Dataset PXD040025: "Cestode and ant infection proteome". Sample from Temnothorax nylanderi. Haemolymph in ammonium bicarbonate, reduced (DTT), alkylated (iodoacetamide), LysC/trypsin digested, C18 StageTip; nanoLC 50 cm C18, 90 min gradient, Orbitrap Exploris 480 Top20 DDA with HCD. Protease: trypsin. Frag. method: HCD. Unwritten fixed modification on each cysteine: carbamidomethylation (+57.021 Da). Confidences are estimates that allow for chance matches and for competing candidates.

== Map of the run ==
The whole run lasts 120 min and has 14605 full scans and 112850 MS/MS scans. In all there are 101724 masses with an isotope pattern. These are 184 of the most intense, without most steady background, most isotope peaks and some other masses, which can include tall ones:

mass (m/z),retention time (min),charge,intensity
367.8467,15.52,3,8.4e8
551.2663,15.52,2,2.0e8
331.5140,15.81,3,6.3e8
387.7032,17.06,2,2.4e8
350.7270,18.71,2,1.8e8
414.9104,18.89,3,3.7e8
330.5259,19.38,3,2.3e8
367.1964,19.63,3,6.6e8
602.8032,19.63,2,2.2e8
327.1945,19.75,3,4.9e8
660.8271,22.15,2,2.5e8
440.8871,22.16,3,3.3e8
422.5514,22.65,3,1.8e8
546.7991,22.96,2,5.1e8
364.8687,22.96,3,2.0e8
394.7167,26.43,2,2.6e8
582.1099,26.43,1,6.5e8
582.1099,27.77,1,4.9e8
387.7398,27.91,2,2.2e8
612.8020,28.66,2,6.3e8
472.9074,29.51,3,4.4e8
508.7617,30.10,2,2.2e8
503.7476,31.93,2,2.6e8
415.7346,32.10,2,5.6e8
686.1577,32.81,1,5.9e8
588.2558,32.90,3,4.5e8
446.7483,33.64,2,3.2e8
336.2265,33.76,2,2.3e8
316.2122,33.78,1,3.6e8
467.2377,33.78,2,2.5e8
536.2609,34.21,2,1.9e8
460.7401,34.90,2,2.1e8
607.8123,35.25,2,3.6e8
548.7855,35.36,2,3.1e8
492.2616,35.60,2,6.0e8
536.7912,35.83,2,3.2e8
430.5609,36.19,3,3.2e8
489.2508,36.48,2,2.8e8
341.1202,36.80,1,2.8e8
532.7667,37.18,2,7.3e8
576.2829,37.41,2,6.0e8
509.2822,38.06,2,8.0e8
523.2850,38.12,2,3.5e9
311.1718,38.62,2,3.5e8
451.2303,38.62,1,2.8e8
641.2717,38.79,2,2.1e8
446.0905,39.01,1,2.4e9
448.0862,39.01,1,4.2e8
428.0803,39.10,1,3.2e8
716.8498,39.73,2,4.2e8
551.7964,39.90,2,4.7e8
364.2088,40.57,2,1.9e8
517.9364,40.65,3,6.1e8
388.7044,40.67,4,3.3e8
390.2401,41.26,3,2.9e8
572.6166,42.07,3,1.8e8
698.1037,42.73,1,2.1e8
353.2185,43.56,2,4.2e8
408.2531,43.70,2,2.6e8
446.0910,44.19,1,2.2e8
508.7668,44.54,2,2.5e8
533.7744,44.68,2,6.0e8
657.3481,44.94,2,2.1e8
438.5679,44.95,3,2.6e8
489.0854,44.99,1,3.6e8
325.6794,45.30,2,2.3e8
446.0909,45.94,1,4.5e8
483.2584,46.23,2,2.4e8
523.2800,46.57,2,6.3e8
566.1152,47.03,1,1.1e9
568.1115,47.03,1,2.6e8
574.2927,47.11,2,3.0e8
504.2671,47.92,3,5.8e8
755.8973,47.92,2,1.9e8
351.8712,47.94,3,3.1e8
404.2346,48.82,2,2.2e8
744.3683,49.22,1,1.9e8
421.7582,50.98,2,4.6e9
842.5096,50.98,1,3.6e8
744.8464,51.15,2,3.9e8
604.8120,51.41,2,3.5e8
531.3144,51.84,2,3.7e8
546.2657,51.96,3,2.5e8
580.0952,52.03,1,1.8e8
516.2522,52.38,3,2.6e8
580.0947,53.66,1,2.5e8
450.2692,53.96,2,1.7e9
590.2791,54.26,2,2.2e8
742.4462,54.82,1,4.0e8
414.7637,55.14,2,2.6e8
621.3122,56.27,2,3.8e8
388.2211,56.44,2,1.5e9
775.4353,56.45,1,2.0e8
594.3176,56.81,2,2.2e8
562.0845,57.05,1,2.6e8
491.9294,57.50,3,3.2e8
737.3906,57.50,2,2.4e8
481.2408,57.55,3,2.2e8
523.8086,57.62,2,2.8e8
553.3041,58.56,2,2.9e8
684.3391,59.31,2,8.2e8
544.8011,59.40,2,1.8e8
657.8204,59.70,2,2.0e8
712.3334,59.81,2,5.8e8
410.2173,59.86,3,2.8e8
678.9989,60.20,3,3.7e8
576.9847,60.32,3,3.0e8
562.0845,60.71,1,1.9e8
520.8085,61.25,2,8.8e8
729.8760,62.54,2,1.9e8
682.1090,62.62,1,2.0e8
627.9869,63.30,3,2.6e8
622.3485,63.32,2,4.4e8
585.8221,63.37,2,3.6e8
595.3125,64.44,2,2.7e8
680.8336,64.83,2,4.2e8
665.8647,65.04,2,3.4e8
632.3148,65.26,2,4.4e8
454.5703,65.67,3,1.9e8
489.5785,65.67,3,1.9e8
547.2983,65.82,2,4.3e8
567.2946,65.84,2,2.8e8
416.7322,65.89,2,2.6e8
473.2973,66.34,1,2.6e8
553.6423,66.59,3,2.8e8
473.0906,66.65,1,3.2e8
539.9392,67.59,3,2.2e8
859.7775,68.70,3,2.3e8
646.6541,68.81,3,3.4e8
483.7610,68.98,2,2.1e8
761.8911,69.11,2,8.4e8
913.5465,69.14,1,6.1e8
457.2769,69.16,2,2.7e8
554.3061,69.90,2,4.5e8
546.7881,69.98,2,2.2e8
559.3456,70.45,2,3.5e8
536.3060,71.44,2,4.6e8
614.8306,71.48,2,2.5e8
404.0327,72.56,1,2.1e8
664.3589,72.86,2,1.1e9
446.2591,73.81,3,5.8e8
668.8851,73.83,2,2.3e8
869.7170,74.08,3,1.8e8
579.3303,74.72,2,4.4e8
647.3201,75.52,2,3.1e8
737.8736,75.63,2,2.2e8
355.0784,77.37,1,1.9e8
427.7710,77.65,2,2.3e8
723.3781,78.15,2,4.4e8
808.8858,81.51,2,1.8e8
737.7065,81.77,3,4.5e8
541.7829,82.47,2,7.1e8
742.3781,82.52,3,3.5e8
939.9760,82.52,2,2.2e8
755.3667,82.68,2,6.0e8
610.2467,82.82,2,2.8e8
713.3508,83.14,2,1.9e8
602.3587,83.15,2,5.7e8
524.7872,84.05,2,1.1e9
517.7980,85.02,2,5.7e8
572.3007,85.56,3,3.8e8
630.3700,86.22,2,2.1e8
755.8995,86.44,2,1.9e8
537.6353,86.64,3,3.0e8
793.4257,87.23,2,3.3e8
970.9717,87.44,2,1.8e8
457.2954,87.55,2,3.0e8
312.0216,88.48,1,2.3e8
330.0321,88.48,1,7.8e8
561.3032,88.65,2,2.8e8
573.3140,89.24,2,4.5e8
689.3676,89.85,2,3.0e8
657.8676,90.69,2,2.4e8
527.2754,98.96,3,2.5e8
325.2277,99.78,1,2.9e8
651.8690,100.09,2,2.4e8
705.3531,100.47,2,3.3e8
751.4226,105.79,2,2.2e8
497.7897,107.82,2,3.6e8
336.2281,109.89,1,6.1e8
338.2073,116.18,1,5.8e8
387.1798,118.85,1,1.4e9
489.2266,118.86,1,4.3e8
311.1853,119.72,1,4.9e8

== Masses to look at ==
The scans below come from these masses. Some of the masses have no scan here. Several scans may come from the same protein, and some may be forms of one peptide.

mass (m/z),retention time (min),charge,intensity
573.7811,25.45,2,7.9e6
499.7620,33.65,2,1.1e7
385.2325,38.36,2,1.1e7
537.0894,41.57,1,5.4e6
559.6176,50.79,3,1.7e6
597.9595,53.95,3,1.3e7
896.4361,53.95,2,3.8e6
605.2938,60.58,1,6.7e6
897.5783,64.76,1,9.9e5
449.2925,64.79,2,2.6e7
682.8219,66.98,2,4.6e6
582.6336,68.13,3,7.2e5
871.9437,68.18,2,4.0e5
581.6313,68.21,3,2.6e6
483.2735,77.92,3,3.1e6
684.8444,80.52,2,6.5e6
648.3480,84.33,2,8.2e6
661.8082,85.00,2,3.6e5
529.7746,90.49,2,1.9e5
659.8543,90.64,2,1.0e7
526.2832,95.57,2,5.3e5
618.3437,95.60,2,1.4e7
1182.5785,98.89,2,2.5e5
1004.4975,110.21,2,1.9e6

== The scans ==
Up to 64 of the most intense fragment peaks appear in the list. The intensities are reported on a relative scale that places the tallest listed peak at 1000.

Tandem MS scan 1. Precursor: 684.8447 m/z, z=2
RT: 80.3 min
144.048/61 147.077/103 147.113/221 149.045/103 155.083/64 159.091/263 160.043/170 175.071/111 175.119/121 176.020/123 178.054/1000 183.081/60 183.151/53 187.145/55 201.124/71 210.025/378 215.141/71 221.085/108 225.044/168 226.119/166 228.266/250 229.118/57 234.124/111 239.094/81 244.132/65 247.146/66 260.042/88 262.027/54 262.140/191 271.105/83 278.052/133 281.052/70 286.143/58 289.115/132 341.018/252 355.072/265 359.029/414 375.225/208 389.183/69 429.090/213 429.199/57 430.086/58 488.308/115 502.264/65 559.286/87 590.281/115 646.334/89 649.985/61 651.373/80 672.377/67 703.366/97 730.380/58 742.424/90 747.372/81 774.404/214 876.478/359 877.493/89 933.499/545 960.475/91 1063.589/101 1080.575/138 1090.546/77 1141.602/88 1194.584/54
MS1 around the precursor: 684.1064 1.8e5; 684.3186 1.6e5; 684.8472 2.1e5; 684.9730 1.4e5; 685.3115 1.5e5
Peak assignments:
a2 147.077
y1 147.113
b2 175.071
y2-18 244.132
y2 262.140
b3-18 271.105
b3 289.115
y3 375.225
PQY internal 389.183
y4 488.308
PQYL internal 502.264
y5 651.373
PQYLLD internal 730.380
y7 876.478
y8 933.499
y9 1080.575
Match: SSNFGPQYLLDK (0.99)
Protein: Transferrin-like domain-containing protein (DBV15_07939, A0A4S2KWE0, Temnothorax longispinosus)

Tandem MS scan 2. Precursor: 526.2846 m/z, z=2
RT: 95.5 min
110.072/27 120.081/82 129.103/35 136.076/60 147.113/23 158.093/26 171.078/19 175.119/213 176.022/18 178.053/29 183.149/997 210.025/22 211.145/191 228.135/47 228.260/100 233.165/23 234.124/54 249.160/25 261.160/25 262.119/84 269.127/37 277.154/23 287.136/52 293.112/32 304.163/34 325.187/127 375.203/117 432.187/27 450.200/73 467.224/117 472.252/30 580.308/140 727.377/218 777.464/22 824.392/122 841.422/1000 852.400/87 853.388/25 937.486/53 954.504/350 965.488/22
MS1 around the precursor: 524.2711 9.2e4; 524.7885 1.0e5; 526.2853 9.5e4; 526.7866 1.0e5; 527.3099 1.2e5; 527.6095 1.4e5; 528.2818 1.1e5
Peak assignments:
immonium F 120.081
immonium Y 136.076
y1-17 158.093
y1 175.119
a2 183.149
b2 211.145
IN internal 228.135
FL-28 internal 233.165
NF-28 internal 234.124
LY-28 internal 249.160
FL internal 261.160
NF internal 262.119
LY internal 277.154
y2-17 287.136
YE internal 293.112
y2 304.163
b3 325.187
INF internal 375.203
y3-17 450.200
y3 467.224
b4 472.252
y4 580.308
y5 727.377
y6-17 824.392
y6 841.422
y7-17 937.486
y7 954.504
Match: PINFLYER (0.99)
Protein: Transferrin-like domain-containing protein (DBV15_07939, A0A4S2KWE0, Temnothorax longispinosus)

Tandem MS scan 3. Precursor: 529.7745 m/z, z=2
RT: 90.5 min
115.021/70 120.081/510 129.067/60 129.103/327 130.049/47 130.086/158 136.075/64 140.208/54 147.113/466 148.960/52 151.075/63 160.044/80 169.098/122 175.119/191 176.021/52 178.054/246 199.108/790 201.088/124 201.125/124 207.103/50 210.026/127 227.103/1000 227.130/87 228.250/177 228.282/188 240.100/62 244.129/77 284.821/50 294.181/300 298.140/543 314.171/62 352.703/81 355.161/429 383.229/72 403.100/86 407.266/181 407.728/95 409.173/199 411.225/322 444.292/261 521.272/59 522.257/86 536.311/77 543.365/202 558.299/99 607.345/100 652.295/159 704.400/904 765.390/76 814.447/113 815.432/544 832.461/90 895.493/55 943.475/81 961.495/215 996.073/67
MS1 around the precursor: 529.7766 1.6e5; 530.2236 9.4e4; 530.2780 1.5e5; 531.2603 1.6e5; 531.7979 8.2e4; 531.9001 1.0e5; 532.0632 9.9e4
Peak assignments:
immonium F 120.081
y1-18 129.103
y1-17 130.086
y1 147.113
PA internal 169.098
a2 199.108
AE internal 201.088
b2 227.103
y2 294.181
PAE internal 298.140
AEL internal 314.171
y6^2+ 352.703
b3 355.161
y3 407.266
y7-18^2+ 407.728
PAEL internal 411.225
precursor-17^2+ 521.272
y4 536.311
y5 607.345
b6 652.295
y6 704.400
y7-18 814.447
y7-17 815.432
y7 832.461
y8 961.495
Match: PEQPAELFK (0.90)
Protein: Transferrin-like domain-containing protein (DBV15_07939, A0A4S2KWE0, Temnothorax longispinosus)

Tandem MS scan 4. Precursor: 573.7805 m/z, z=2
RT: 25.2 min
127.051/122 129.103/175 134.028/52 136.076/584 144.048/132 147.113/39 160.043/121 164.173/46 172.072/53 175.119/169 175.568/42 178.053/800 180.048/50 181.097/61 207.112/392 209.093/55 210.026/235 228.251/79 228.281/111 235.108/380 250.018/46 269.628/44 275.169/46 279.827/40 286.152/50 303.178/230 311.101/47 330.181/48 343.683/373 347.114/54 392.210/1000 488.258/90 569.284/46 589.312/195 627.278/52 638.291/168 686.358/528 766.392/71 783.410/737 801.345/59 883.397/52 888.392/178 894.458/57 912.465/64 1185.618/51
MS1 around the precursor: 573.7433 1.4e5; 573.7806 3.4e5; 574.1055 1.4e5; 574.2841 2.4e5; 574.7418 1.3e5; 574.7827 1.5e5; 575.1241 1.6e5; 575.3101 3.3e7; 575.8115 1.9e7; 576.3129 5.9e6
Peak assignments:
immonium Y 136.076
y1 175.119
a2 207.112
b2 235.108
y2-17 286.152
y2 303.178
y6^2+ 343.683
y7^2+ 392.210
y4 488.258
y5 589.312
y6 686.358
y7-17 766.392
y7 783.410
Match: YAEPPTGQQR (0.99)
Protein: Transferrin-like domain-containing protein (DBV15_07939, A0A4S2KWE0, Temnothorax longispinosus)

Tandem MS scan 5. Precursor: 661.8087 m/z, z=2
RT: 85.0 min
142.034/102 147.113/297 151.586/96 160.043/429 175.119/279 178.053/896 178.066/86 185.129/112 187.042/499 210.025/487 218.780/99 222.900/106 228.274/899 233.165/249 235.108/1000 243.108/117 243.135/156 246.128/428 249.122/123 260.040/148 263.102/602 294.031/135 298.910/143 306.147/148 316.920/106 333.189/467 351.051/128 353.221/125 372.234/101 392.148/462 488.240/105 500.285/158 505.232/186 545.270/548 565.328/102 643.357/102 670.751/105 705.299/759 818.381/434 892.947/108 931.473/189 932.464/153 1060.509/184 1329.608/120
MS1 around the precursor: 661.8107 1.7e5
Peak assignments:
y1 175.119
a2 235.108
EL internal 243.135
b2 263.102
y3 333.189
b3 392.148
b4 505.232
y5 545.270
y6 705.299
y7 818.381
y8 931.473
y9 1060.509
Match: DFELLCPDGTR (0.99)
Protein: Transferrin-like domain-containing protein (DBV15_07939, A0A4S2KWE0, Temnothorax longispinosus)

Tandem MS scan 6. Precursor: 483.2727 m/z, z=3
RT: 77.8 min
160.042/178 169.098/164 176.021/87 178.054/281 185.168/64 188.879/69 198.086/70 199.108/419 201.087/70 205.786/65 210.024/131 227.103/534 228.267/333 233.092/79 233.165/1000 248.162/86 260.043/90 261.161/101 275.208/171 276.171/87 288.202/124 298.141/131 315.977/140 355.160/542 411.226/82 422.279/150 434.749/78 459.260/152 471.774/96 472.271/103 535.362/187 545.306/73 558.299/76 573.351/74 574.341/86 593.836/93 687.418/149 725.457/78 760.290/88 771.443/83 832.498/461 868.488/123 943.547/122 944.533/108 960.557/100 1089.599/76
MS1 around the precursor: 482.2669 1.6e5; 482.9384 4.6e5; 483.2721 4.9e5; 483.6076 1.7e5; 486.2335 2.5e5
Peak assignments:
a2 233.165
b2 261.161
y2 275.208
PAE internal 298.141
PAEL internal 411.226
y3 422.279
y8-18^2+ 471.774
y8-17^2+ 472.271
y4 535.362
y9^2+ 545.306
PAELF internal 558.299
y10^2+ 593.836
y7 832.498
y8 960.557
y9 1089.599
Match: FLPEQPAELFKK with an M+1 precursor (0.99)
Protein: Transferrin-like domain-containing protein (DBV15_07939, A0A4S2KWE0, Temnothorax longispinosus)

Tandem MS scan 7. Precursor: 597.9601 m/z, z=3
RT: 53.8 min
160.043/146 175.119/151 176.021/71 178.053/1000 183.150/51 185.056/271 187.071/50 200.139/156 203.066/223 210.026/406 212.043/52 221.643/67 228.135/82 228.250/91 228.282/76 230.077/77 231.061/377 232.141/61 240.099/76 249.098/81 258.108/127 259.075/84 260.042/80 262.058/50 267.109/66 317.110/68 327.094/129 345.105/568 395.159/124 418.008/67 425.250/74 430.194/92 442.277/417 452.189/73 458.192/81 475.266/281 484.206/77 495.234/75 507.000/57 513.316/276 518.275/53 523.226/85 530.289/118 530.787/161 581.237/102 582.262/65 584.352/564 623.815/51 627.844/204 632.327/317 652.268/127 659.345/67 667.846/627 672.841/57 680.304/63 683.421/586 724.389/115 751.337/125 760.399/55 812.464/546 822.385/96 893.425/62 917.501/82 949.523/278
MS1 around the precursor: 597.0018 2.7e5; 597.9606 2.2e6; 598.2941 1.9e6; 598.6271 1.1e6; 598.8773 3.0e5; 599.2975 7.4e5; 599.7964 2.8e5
Peak assignments:
y1 175.119
GE internal 187.071
NL-28 internal 200.139
a2 203.066
y4^2+ 221.643
NL internal 228.135
DN internal 230.077
b2 231.061
y2 232.141
EQ-18 internal 240.099
HE-18 internal 249.098
EQ internal 258.108
HE internal 267.109
a3 317.110
b3-18 327.094
b3 345.105
y4-17 425.250
a4 430.194
y4 442.277
GEQH internal 452.189
b4 458.192
y9^2+ 475.266
y5 513.316
y10-18^2+ 530.289
y10-17^2+ 530.787
y6 584.352
y12-17^2+ 623.815
y12^2+ 632.327
y13^2+ 667.846
y7 683.421
y14^2+ 724.389
y8 812.464
y9 949.523
Match: DDNLAGEQHEVAAPIGR (0.99)
Protein: Transferrin-like domain-containing protein (DBV15_07939, A0A4S2KWE0, Temnothorax longispinosus)

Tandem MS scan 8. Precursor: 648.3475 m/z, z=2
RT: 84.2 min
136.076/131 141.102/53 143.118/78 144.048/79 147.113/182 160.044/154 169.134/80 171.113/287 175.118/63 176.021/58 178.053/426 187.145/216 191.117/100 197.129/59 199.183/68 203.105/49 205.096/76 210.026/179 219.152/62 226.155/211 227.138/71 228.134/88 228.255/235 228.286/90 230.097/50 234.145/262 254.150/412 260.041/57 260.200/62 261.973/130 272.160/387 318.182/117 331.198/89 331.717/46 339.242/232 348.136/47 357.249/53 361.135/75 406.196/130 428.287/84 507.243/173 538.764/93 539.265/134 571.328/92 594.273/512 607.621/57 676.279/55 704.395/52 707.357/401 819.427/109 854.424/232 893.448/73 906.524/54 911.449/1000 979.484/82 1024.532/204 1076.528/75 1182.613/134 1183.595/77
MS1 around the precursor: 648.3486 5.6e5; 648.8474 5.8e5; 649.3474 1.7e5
Peak assignments:
a2 143.118
y1 147.113
b2 171.113
GF internal 205.096
y2 234.145
b3-18 254.150
b3 272.160
LGF internal 318.182
STGD internal 361.135
y4 406.196
y5 507.243
b6-18 571.328
y6 594.273
y7 707.357
y8 854.424
y9 911.449
y10 1024.532
y12 1182.613
Match: LGTLGFLSTGDSK (0.99)
Protein: Transferrin-like domain-containing protein (DBV15_07939, A0A4S2KWE0, Temnothorax longispinosus)

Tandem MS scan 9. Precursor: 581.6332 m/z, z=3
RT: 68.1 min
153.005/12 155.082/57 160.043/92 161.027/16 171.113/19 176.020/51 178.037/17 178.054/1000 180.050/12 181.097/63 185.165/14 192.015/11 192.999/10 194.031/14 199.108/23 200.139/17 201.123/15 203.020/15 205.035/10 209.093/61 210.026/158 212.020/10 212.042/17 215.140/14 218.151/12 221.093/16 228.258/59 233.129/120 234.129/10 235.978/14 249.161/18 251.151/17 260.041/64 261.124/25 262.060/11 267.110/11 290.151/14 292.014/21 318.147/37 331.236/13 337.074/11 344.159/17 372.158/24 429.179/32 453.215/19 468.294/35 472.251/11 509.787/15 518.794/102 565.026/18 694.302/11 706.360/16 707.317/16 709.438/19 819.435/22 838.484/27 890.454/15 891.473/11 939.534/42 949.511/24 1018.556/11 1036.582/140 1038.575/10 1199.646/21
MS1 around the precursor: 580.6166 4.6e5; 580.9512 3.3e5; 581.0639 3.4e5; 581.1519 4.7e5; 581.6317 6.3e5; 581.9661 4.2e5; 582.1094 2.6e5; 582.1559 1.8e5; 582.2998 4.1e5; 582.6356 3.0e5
Peak assignments:
a2 199.108
y2-18 200.139
y2-17 201.123
b2-18 209.093
y2 218.151
PYG internal 318.147
y3 331.236
b3-18 372.158
b4-18 429.179
y4 468.294
y9-18^2+ 509.787
y9^2+ 518.794
y6 709.438
y7 838.484
y8 939.534
y9 1036.582
y10 1199.646
Match: EPYGPYPTEQLHLAK (0.99)
Protein: Transferrin-like domain-containing protein (DBV15_07939, A0A4S2KWE0, Temnothorax longispinosus)

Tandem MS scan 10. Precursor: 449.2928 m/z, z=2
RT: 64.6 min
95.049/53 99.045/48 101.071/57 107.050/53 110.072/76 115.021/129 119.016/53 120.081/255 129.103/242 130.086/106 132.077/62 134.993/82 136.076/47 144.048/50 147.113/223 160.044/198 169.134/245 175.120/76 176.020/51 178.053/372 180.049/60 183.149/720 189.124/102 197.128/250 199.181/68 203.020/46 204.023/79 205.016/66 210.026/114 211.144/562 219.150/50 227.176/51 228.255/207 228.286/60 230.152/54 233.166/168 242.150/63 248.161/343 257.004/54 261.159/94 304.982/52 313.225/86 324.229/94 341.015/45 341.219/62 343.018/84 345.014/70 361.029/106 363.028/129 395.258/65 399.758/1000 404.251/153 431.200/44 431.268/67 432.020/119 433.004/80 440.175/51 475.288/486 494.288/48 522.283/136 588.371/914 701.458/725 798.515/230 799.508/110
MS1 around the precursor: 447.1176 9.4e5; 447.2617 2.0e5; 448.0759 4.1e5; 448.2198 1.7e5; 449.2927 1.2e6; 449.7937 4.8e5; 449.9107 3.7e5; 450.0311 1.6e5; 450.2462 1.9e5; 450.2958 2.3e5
Peak assignments:
y1-18 129.103
y1-17 130.086
y1 147.113
a2 169.134
PL-28 internal 183.149
b2 197.128
LI-28 internal 199.181
PL internal 211.144
LI internal 227.176
y2-18 230.152
IAG internal 242.150
y2 248.161
PLI internal 324.229
IAGV internal 341.219
y8^2+ 399.758
y4 404.251
y5 475.288
y6 588.371
y7 701.458
y8 798.515
Match: VPLIAGVTK (0.99)
Protein: Transferrin-like domain-containing protein (DBV15_07939, A0A4S2KWE0, Temnothorax longispinosus)

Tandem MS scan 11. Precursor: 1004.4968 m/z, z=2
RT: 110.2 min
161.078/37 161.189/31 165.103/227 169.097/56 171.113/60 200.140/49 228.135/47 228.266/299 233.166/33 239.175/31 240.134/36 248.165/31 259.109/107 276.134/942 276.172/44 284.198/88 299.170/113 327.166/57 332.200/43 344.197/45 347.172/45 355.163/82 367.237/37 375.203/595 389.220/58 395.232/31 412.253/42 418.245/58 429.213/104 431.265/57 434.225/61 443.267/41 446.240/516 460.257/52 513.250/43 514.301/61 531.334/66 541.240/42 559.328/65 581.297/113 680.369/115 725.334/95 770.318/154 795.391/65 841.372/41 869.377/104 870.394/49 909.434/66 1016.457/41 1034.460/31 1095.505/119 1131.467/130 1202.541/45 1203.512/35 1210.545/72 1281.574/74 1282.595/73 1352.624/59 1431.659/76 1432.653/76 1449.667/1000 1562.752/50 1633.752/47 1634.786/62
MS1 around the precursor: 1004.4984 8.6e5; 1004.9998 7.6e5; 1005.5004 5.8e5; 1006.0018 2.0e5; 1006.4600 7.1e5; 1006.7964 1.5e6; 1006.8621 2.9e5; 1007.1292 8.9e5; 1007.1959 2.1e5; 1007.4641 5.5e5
Peak assignments:
PA internal 169.097
VA internal 171.113
QV-28 internal 200.140
QV internal 228.135
PAA internal 240.134
y2 248.165
b2-17 259.109
b2 276.134
VAI internal 284.198
QVA internal 299.170
PAAD internal 355.163
b3 375.203
QVAI internal 412.253
a4 418.245
b4-17 429.213
y4 434.225
b4 446.240
a5 531.334
PAADW internal 541.240
b5 559.328
y5 581.297
y6 680.369
y13^2+ 725.334
y7 795.391
y8 909.434
y9 1095.505
y10 1210.545
y11 1281.574
y12 1352.624
y13-18 1431.659
y13-17 1432.653
y13 1449.667
y14 1562.752
Match: FQVAIPAADWNDVFDATK (0.99)
Protein: Transferrin-like domain-containing protein (DBV15_07939, A0A4S2KWE0, Temnothorax longispinosus)

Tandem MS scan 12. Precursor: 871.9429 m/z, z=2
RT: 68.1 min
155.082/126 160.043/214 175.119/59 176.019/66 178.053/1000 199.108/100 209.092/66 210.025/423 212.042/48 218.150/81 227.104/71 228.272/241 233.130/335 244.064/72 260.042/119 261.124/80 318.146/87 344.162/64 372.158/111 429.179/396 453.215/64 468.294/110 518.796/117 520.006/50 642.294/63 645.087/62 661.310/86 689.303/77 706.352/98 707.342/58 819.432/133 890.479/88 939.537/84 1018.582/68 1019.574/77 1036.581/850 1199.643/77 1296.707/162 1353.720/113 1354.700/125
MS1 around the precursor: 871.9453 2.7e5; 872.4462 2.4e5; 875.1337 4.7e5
The same neutral mass as scan 9, in a different charge state and at about the same time. The peaks in common include scan 9's y2, y4, y8, y9, y9^2+ and y10.
Peak assignments:
a2 199.108
b2-18 209.092
y2 218.150
b2 227.104
PYG internal 318.146
b3-18 372.158
b4-18 429.179
y4 468.294
y9^2+ 518.796
b6-18 689.303
PTEQLH internal 706.352
y8 939.537
y9-18 1018.582
y9 1036.581
y10 1199.643
y11 1296.707
y12 1353.720
Match: EPYGPYPTEQLHLAK (0.99)
Protein: Transferrin-like domain-containing protein (DBV15_07939, A0A4S2KWE0, Temnothorax longispinosus)

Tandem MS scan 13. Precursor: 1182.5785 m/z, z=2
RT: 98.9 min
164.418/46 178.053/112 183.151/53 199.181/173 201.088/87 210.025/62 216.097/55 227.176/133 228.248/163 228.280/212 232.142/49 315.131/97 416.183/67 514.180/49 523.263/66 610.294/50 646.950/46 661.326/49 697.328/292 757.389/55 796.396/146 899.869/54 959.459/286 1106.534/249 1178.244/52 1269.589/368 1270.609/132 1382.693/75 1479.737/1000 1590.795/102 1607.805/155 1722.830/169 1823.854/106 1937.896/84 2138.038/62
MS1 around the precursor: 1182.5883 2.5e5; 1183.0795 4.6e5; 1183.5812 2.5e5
Peak assignments:
a2 199.181
AE internal 201.088
NT internal 216.097
b2 227.176
y2 232.142
AEN internal 315.131
y4 523.263
y5 610.294
y6 697.328
y7 796.396
y8 959.459
y9 1106.534
y10 1269.589
y11 1382.693
y12 1479.737
y13 1607.805
y14 1722.830
y15 1823.854
y16 1937.896
Match: LIAENTDQPIYFYVSSYQGR (0.99)
Protein: Transferrin-like domain-containing protein (DBV15_07939, A0A4S2KWE0, Temnothorax longispinosus)

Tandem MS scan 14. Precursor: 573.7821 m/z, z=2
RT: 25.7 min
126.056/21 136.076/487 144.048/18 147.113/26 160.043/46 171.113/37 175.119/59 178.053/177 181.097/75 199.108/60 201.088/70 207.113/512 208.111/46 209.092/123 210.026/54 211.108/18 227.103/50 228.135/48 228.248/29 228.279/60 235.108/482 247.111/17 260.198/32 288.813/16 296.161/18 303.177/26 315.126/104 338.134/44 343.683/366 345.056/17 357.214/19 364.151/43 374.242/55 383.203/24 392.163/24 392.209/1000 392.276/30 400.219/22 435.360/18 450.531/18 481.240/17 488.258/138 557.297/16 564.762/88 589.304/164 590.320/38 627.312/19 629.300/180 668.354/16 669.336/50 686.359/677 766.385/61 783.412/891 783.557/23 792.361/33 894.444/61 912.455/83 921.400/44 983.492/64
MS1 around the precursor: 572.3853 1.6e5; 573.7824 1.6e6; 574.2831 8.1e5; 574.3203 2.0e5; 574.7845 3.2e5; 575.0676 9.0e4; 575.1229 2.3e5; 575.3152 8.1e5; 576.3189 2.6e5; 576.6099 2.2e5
Same precursor as scan 4. Recurring here: that scan's y1, y2, y4, y5, y6, y6^2+, y7 and y7^2+.
Peak assignments:
immonium Y 136.076
PT-28 internal 171.113
y1 175.119
PT-18 internal 181.097
PT internal 199.108
AE internal 201.088
a2 207.113
EP-18 internal 209.092
EP internal 227.103
b2 235.108
PPT internal 296.161
y2 303.177
y6^2+ 343.683
b3 364.151
y7-18^2+ 383.203
y7^2+ 392.209
PPTGQ internal 481.240
y4 488.258
y5 589.304
y6-18 668.354
y6-17 669.336
y6 686.359
y7-17 766.385
y7 783.412
y8-18 894.444
y8 912.455
y9 983.492
Match: YAEPPTGQQR (0.99)
Protein: Transferrin-like domain-containing protein (DBV15_07939, A0A4S2KWE0, Temnothorax longispinosus)

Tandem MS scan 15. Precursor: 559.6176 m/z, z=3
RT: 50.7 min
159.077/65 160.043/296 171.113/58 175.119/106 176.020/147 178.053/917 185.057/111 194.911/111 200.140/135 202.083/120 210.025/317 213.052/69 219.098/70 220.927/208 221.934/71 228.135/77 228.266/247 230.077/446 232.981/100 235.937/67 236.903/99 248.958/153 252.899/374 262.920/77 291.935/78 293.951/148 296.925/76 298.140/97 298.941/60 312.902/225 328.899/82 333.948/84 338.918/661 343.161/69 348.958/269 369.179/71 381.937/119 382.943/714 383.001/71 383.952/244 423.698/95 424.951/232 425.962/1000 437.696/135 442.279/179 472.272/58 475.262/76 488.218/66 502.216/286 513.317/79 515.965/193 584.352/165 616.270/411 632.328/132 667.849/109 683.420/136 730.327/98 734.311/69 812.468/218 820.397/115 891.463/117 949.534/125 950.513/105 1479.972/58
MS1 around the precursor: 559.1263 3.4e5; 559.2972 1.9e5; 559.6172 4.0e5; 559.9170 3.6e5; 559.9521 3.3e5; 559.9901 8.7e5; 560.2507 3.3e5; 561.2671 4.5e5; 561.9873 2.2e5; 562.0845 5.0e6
Against scan 7, this peptide measures about 115.03 Da lighter. Shared peaks include that scan's y5, y6, y7, y8, y9, y9^2+, y12^2+ and y13^2+. Shifted by that mass: scan 7's b3 to 230.077 (b2 here), b4 to 343.161 (b3 here).
Peak assignments:
y1 175.119
a2 202.083
b2-17 213.052
b2 230.077
b3 343.161
y4 442.279
y9^2+ 475.262
y5 513.317
y6 584.352
y12^2+ 632.328
y13^2+ 667.849
y7 683.420
y8 812.468
y9 949.534
Match: DNLAGEQHEVAAPIGR (0.99)
Protein: Transferrin-like domain-containing protein (DBV15_07939, A0A4S2KWE0, Temnothorax longispinosus)

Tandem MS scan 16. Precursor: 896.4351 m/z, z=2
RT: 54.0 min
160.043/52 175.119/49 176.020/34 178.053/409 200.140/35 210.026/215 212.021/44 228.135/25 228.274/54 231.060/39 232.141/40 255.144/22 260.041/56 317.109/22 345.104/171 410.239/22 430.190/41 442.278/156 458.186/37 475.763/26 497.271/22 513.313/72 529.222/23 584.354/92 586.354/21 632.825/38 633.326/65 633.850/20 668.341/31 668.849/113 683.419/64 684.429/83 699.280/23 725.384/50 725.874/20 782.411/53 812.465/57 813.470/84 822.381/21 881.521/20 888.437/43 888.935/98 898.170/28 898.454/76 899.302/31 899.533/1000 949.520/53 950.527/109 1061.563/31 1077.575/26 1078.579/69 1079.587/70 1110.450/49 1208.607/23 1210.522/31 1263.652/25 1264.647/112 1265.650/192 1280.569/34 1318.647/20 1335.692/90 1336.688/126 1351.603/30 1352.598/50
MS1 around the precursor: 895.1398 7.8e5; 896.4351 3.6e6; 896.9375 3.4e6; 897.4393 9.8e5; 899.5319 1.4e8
The same neutral mass as scan 7, at another charge and at about the same time. Shared peaks include that scan's y1, y2, y4, y5, y6, y7, y8 and y9.
Peak assignments:
y1 175.119
b2 231.060
y2 232.141
a3 317.109
b3 345.104
a4 430.190
y4 442.278
b4 458.186
y5 513.313
b5 529.222
y6 584.354
y7 683.419
y8 812.465
y9 949.520
y10 1077.575
y12 1263.652
Match: DDNLAGEQHEVAAPIGR (0.99)
Protein: Transferrin-like domain-containing protein (DBV15_07939, A0A4S2KWE0, Temnothorax longispinosus)

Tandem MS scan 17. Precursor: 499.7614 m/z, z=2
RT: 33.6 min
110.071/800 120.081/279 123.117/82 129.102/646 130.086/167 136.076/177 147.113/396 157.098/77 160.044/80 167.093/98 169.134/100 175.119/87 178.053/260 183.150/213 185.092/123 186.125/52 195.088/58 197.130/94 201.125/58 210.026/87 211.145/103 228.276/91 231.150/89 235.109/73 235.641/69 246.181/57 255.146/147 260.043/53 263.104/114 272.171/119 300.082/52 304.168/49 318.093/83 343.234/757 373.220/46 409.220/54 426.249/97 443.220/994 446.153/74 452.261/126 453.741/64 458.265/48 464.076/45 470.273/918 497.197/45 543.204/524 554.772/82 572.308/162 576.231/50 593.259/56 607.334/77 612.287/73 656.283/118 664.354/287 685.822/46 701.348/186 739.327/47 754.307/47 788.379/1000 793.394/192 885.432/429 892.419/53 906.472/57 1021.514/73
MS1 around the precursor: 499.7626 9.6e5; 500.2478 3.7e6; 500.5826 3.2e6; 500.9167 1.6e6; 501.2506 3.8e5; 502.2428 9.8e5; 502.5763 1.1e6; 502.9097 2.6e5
Peak assignments:
y1-18 129.102
y1-17 130.086
y1 147.113
a2 183.150
b2 211.145
y2 246.181
y3 343.234
y8^2+ 443.220
SEND internal 446.153
y4 458.265
PSEND internal 543.204
y5 572.308
b6 656.283
y6 701.348
y7 788.379
y8 885.432
Match: LPSENDPVK (0.50) / IPSENDPVK (0.50)
The I/L forms fit the peaks equally well.
Protein: Transferrin-like domain-containing protein (DBV15_07939, A0A4S2KWE0, Temnothorax longispinosus)
Likely co-fragmented peptide: KFDSDLEGHPTPR/3 at m/z 500.25, with y1 175.119, y2 272.171, y3 373.220, y4 470.273, b5 593.259, y5 607.334, y6 664.354, y7 793.394, y9 1021.514

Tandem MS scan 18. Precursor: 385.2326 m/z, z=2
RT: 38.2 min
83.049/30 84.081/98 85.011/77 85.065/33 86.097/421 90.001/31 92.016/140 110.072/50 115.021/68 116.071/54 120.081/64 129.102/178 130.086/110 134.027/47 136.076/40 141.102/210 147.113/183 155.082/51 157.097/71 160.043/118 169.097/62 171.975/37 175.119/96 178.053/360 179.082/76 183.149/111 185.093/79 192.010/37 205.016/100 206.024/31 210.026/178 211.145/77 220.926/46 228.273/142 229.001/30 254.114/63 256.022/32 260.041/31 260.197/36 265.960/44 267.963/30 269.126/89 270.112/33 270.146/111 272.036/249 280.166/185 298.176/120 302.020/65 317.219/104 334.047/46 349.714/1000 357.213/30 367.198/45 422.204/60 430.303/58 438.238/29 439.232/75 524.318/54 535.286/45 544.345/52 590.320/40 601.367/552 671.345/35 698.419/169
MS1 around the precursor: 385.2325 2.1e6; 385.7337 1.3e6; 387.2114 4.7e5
Peak assignments:
immonium K-17 84.081
immonium L/I 86.097
y1-18 129.102
y1-17 130.086
a2 141.102
y1 147.113
PG internal 155.082
b2 169.097
y2 260.197
PGN internal 269.126
y3 317.219
y7^2+ 349.714
y4 430.303
PGNLG internal 439.232
y5 544.345
y6 601.367
y7 698.419
Match: APGNLGLK (0.99)
Protein: Transferrin-like domain-containing protein (DBV15_07939, A0A4S2KWE0, Temnothorax longispinosus)

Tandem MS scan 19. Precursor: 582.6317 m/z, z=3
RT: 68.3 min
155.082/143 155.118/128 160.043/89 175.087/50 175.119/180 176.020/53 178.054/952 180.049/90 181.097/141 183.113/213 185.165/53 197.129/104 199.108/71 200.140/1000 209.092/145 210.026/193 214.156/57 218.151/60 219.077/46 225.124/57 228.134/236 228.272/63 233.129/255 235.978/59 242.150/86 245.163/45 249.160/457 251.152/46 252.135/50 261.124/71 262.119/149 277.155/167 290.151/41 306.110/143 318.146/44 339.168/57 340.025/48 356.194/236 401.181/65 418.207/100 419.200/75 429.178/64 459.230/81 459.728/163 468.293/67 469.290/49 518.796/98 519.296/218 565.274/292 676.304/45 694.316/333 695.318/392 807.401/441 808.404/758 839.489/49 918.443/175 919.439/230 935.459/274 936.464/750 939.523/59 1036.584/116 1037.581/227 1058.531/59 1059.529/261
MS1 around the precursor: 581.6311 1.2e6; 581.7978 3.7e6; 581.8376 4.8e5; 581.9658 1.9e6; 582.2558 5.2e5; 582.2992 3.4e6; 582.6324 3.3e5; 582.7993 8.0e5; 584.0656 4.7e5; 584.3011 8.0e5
Peak assignments:
a2 199.108
y2-18 200.140
b2-18 209.092
y2 218.151
b4-18 429.178
y4 468.293
y9^2+ 518.796
y9^2+ isotope 519.296
y8 939.523
y9 1036.584
y9 isotope 1037.581
Match: EPYGPYPTEQLHLAK with an M+3 precursor (0.55)
Protein: Transferrin-like domain-containing protein (DBV15_07939, A0A4S2KWE0, Temnothorax longispinosus), if the peptide is right

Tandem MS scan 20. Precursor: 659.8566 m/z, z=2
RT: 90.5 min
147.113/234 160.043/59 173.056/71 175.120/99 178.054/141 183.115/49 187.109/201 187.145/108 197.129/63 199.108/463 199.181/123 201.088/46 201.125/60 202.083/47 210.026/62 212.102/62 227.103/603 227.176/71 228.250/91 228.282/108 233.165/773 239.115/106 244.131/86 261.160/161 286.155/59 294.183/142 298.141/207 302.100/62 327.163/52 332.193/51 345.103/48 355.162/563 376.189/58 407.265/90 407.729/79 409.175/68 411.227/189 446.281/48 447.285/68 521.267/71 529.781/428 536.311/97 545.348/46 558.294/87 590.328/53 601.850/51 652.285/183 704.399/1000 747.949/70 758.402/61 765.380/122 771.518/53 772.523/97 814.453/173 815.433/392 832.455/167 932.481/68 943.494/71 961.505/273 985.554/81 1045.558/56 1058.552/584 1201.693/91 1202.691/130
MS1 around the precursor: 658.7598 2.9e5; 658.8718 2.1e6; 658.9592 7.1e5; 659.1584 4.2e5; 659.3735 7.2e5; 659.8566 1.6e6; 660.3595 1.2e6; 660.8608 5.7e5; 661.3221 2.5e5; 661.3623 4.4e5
Compared with scan 3, this peptide measures about 260.16 Da heavier. Recurring here: scan 3's y1, y2, y3, y4, y6, y7 and y8.
Peak assignments:
y1 147.113
PE-28 internal 199.108
AE internal 201.088
PE internal 227.103
a2 233.165
b2 261.160
y2 294.183
PAE internal 298.141
PEQ internal 355.162
y3 407.265
y7-18^2+ 407.729
PAEL internal 411.227
y9-17^2+ 521.267
y9^2+ 529.781
y4 536.311
PAELF internal 558.294
y5-17 590.328
y6 704.399
y7-18 814.453
y7-17 815.433
y7 832.455
y8-18 943.494
y8 961.505
y9 1058.552
Match: FLPEQPAELFK (0.99)
Protein: Transferrin-like domain-containing protein (DBV15_07939, A0A4S2KWE0, Temnothorax longispinosus)

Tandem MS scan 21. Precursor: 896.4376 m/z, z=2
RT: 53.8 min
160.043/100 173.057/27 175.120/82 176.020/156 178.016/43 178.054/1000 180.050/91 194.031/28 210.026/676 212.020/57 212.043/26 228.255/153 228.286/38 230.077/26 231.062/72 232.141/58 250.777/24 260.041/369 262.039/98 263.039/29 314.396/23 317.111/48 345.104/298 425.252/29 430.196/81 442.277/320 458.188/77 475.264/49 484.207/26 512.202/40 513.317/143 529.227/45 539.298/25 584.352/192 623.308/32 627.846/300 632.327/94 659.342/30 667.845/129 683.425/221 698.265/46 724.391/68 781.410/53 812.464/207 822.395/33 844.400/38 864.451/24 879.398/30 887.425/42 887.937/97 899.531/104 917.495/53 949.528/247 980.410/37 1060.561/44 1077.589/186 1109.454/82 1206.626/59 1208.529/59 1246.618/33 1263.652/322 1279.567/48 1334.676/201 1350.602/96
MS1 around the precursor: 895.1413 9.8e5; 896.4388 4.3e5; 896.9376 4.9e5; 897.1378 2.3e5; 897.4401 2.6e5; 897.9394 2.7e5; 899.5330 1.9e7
Same neutral mass as scan 7, at another charge and at about the same time. Recurring here: that scan's y6, y7, y8, y9, y9^2+, y12^2+, y13^2+ and y14^2+.
Peak assignments:
y1 175.120
DN internal 230.077
b2 231.062
y2 232.141
a3 317.111
b3 345.104
y4-17 425.252
a4 430.196
y4 442.277
b4 458.188
y9^2+ 475.264
b5-17 512.202
y5 513.317
b5 529.227
y10^2+ 539.298
y6 584.352
y12^2+ 632.327
y13-17^2+ 659.342
y13^2+ 667.845
y7 683.425
b7-17 698.265
y14^2+ 724.391
y15^2+ 781.410
y8 812.464
precursor-18^2+ 887.425
precursor-17^2+ 887.937
y9 949.528
b9 980.410
y10-17 1060.561
y10 1077.589
b10 1109.454
y11 1206.626
b11 1208.529
y12-17 1246.618
y12 1263.652
b12 1279.567
y13 1334.676
b13 1350.602
Match: DDNLAGEQHEVAAPIGR (0.99)
Protein: Transferrin-like domain-containing protein (DBV15_07939, A0A4S2KWE0, Temnothorax longispinosus)

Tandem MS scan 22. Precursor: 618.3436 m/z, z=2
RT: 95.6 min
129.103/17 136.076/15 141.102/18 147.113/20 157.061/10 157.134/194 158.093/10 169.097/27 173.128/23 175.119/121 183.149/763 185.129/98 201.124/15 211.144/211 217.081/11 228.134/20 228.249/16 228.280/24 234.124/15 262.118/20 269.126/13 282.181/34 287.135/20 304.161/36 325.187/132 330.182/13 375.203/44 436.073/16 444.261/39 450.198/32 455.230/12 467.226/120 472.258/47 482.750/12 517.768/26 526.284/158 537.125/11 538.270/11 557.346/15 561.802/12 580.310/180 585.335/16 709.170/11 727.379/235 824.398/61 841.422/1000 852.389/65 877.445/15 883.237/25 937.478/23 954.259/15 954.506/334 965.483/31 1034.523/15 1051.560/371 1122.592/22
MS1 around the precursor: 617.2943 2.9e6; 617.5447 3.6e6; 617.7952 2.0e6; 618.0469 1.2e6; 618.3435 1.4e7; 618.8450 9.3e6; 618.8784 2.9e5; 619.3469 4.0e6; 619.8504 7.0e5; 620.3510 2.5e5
Relative to scan 2, the neutral mass is about 184.12 Da heavier. The two peak together, so the shorter may have broken off the longer in the ion source. The peaks in common include scan 2's y1, y2, y3, y4, y5, y6 and y7.
Peak assignments:
immonium Y 136.076
AP-28 internal 141.102
a2 157.134
y1-17 158.093
AP internal 169.097
y1 175.119
PI-28 internal 183.149
b2 185.129
PI internal 211.144
IN internal 228.134
NF-28 internal 234.124
NF internal 262.118
b3 282.181
y2-17 287.135
y2 304.161
PIN internal 325.187
INF internal 375.203
y3-17 450.198
y3 467.226
PINF internal 472.258
y8-17^2+ 517.768
y8^2+ 526.284
NFLY internal 538.270
y9^2+ 561.802
y4 580.310
y5 727.379
y6-17 824.398
y6 841.422
y7-17 937.478
y7 954.506
y8-17 1034.523
y8 1051.560
y9 1122.592
Match: LAPINFLYER (0.99)
Protein: Transferrin-like domain-containing protein (DBV15_07939, A0A4S2KWE0, Temnothorax longispinosus)

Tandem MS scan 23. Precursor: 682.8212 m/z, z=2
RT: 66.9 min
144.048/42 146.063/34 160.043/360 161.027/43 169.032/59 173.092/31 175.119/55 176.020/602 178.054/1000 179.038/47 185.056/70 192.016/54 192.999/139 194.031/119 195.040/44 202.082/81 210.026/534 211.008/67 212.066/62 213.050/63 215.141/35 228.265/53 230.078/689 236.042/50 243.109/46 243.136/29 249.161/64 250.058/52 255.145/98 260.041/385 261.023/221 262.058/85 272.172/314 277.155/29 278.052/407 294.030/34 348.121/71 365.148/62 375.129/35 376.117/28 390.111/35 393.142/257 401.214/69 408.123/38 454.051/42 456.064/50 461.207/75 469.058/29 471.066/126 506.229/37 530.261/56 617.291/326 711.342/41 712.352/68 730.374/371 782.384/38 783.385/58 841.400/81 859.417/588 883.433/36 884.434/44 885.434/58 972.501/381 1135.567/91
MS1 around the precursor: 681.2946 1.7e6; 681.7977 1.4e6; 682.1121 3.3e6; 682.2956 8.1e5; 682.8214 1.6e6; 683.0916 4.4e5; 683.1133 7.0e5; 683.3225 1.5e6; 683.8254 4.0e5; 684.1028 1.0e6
Peak assignments:
y1 175.119
a2 202.082
b2-18 212.066
b2-17 213.050
LE-28 internal 215.141
b2 230.078
LE internal 243.136
YL-28 internal 249.161
y2-17 255.145
y2 272.172
YL internal 277.155
a3 365.148
b3-18 375.129
b3-17 376.117
b3 393.142
y3 401.214
b4 506.229
y4 530.261
y5 617.291
y6 730.374
y7-18 841.400
y7 859.417
y8 972.501
y9 1135.567
Match: DNYLEISEEPR (0.99)
Protein: Transferrin-like domain-containing protein (DBV15_07939, A0A4S2KWE0, Temnothorax longispinosus)

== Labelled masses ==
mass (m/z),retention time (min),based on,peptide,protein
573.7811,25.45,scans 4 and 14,YAEPPTGQQR,Transferrin-like domain-containing protein (A0A4S2KWE0)
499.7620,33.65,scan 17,LPSENDPVK (I or L uncertain),Transferrin-like domain-containing protein (A0A4S2KWE0)
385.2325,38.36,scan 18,APGNLGLK,Transferrin-like domain-containing protein (A0A4S2KWE0)
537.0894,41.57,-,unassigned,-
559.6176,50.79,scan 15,DNLAGEQHEVAAPIGR,Transferrin-like domain-containing protein (A0A4S2KWE0)
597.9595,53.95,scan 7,DDNLAGEQHEVAAPIGR,Transferrin-like domain-containing protein (A0A4S2KWE0)
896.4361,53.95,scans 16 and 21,DDNLAGEQHEVAAPIGR,Transferrin-like domain-containing protein (A0A4S2KWE0)
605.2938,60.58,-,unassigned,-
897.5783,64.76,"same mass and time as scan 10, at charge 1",VPLIAGVTK,Transferrin-like domain-containing protein (A0A4S2KWE0)
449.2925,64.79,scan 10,VPLIAGVTK,Transferrin-like domain-containing protein (A0A4S2KWE0)
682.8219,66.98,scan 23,DNYLEISEEPR,Transferrin-like domain-containing protein (A0A4S2KWE0)
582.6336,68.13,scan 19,EPYGPYPTEQLHLAK with an M+3 precursor (uncertain),"Transferrin-like domain-containing protein (A0A4S2KWE0), if the peptide is right"
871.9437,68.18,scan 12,EPYGPYPTEQLHLAK,Transferrin-like domain-containing protein (A0A4S2KWE0)
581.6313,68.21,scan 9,EPYGPYPTEQLHLAK,Transferrin-like domain-containing protein (A0A4S2KWE0)
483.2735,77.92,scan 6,FLPEQPAELFKK with an M+1 precursor,Transferrin-like domain-containing protein (A0A4S2KWE0)
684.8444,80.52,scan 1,SSNFGPQYLLDK,Transferrin-like domain-containing protein (A0A4S2KWE0)
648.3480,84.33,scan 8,LGTLGFLSTGDSK,Transferrin-like domain-containing protein (A0A4S2KWE0)
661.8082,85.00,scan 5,DFELLCPDGTR,Transferrin-like domain-containing protein (A0A4S2KWE0)
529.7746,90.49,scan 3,PEQPAELFK,Transferrin-like domain-containing protein (A0A4S2KWE0)
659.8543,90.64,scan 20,FLPEQPAELFK,Transferrin-like domain-containing protein (A0A4S2KWE0)
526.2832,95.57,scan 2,PINFLYER,Transferrin-like domain-containing protein (A0A4S2KWE0)
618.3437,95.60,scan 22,LAPINFLYER,Transferrin-like domain-containing protein (A0A4S2KWE0)
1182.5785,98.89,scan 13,LIAENTDQPIYFYVSSYQGR,Transferrin-like domain-containing protein (A0A4S2KWE0)
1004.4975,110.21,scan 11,FQVAIPAADWNDVFDATK,Transferrin-like domain-containing protein (A0A4S2KWE0)

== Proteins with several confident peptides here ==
- Scans 1, 2, 3, 4, 5, 6, 7, 8, 9, 10, 11, 12, 13, 14, 15, 16, 17, 18, 20, 21, 22 and 23: 18 peptides of Transferrin-like domain-containing protein (DBV15_07939, A0A4S2KWE0, Temnothorax longispinosus). These scans cover residues 718-728, 930-946, 968-995, 1016-1024, 1043-1054, 1065-1085, 1147-1161, 1222-1233, 1239-1247, 1275-1284, 1333-1352 and 1430-1440 of its 1992 residues. Scan 19 may belong here too.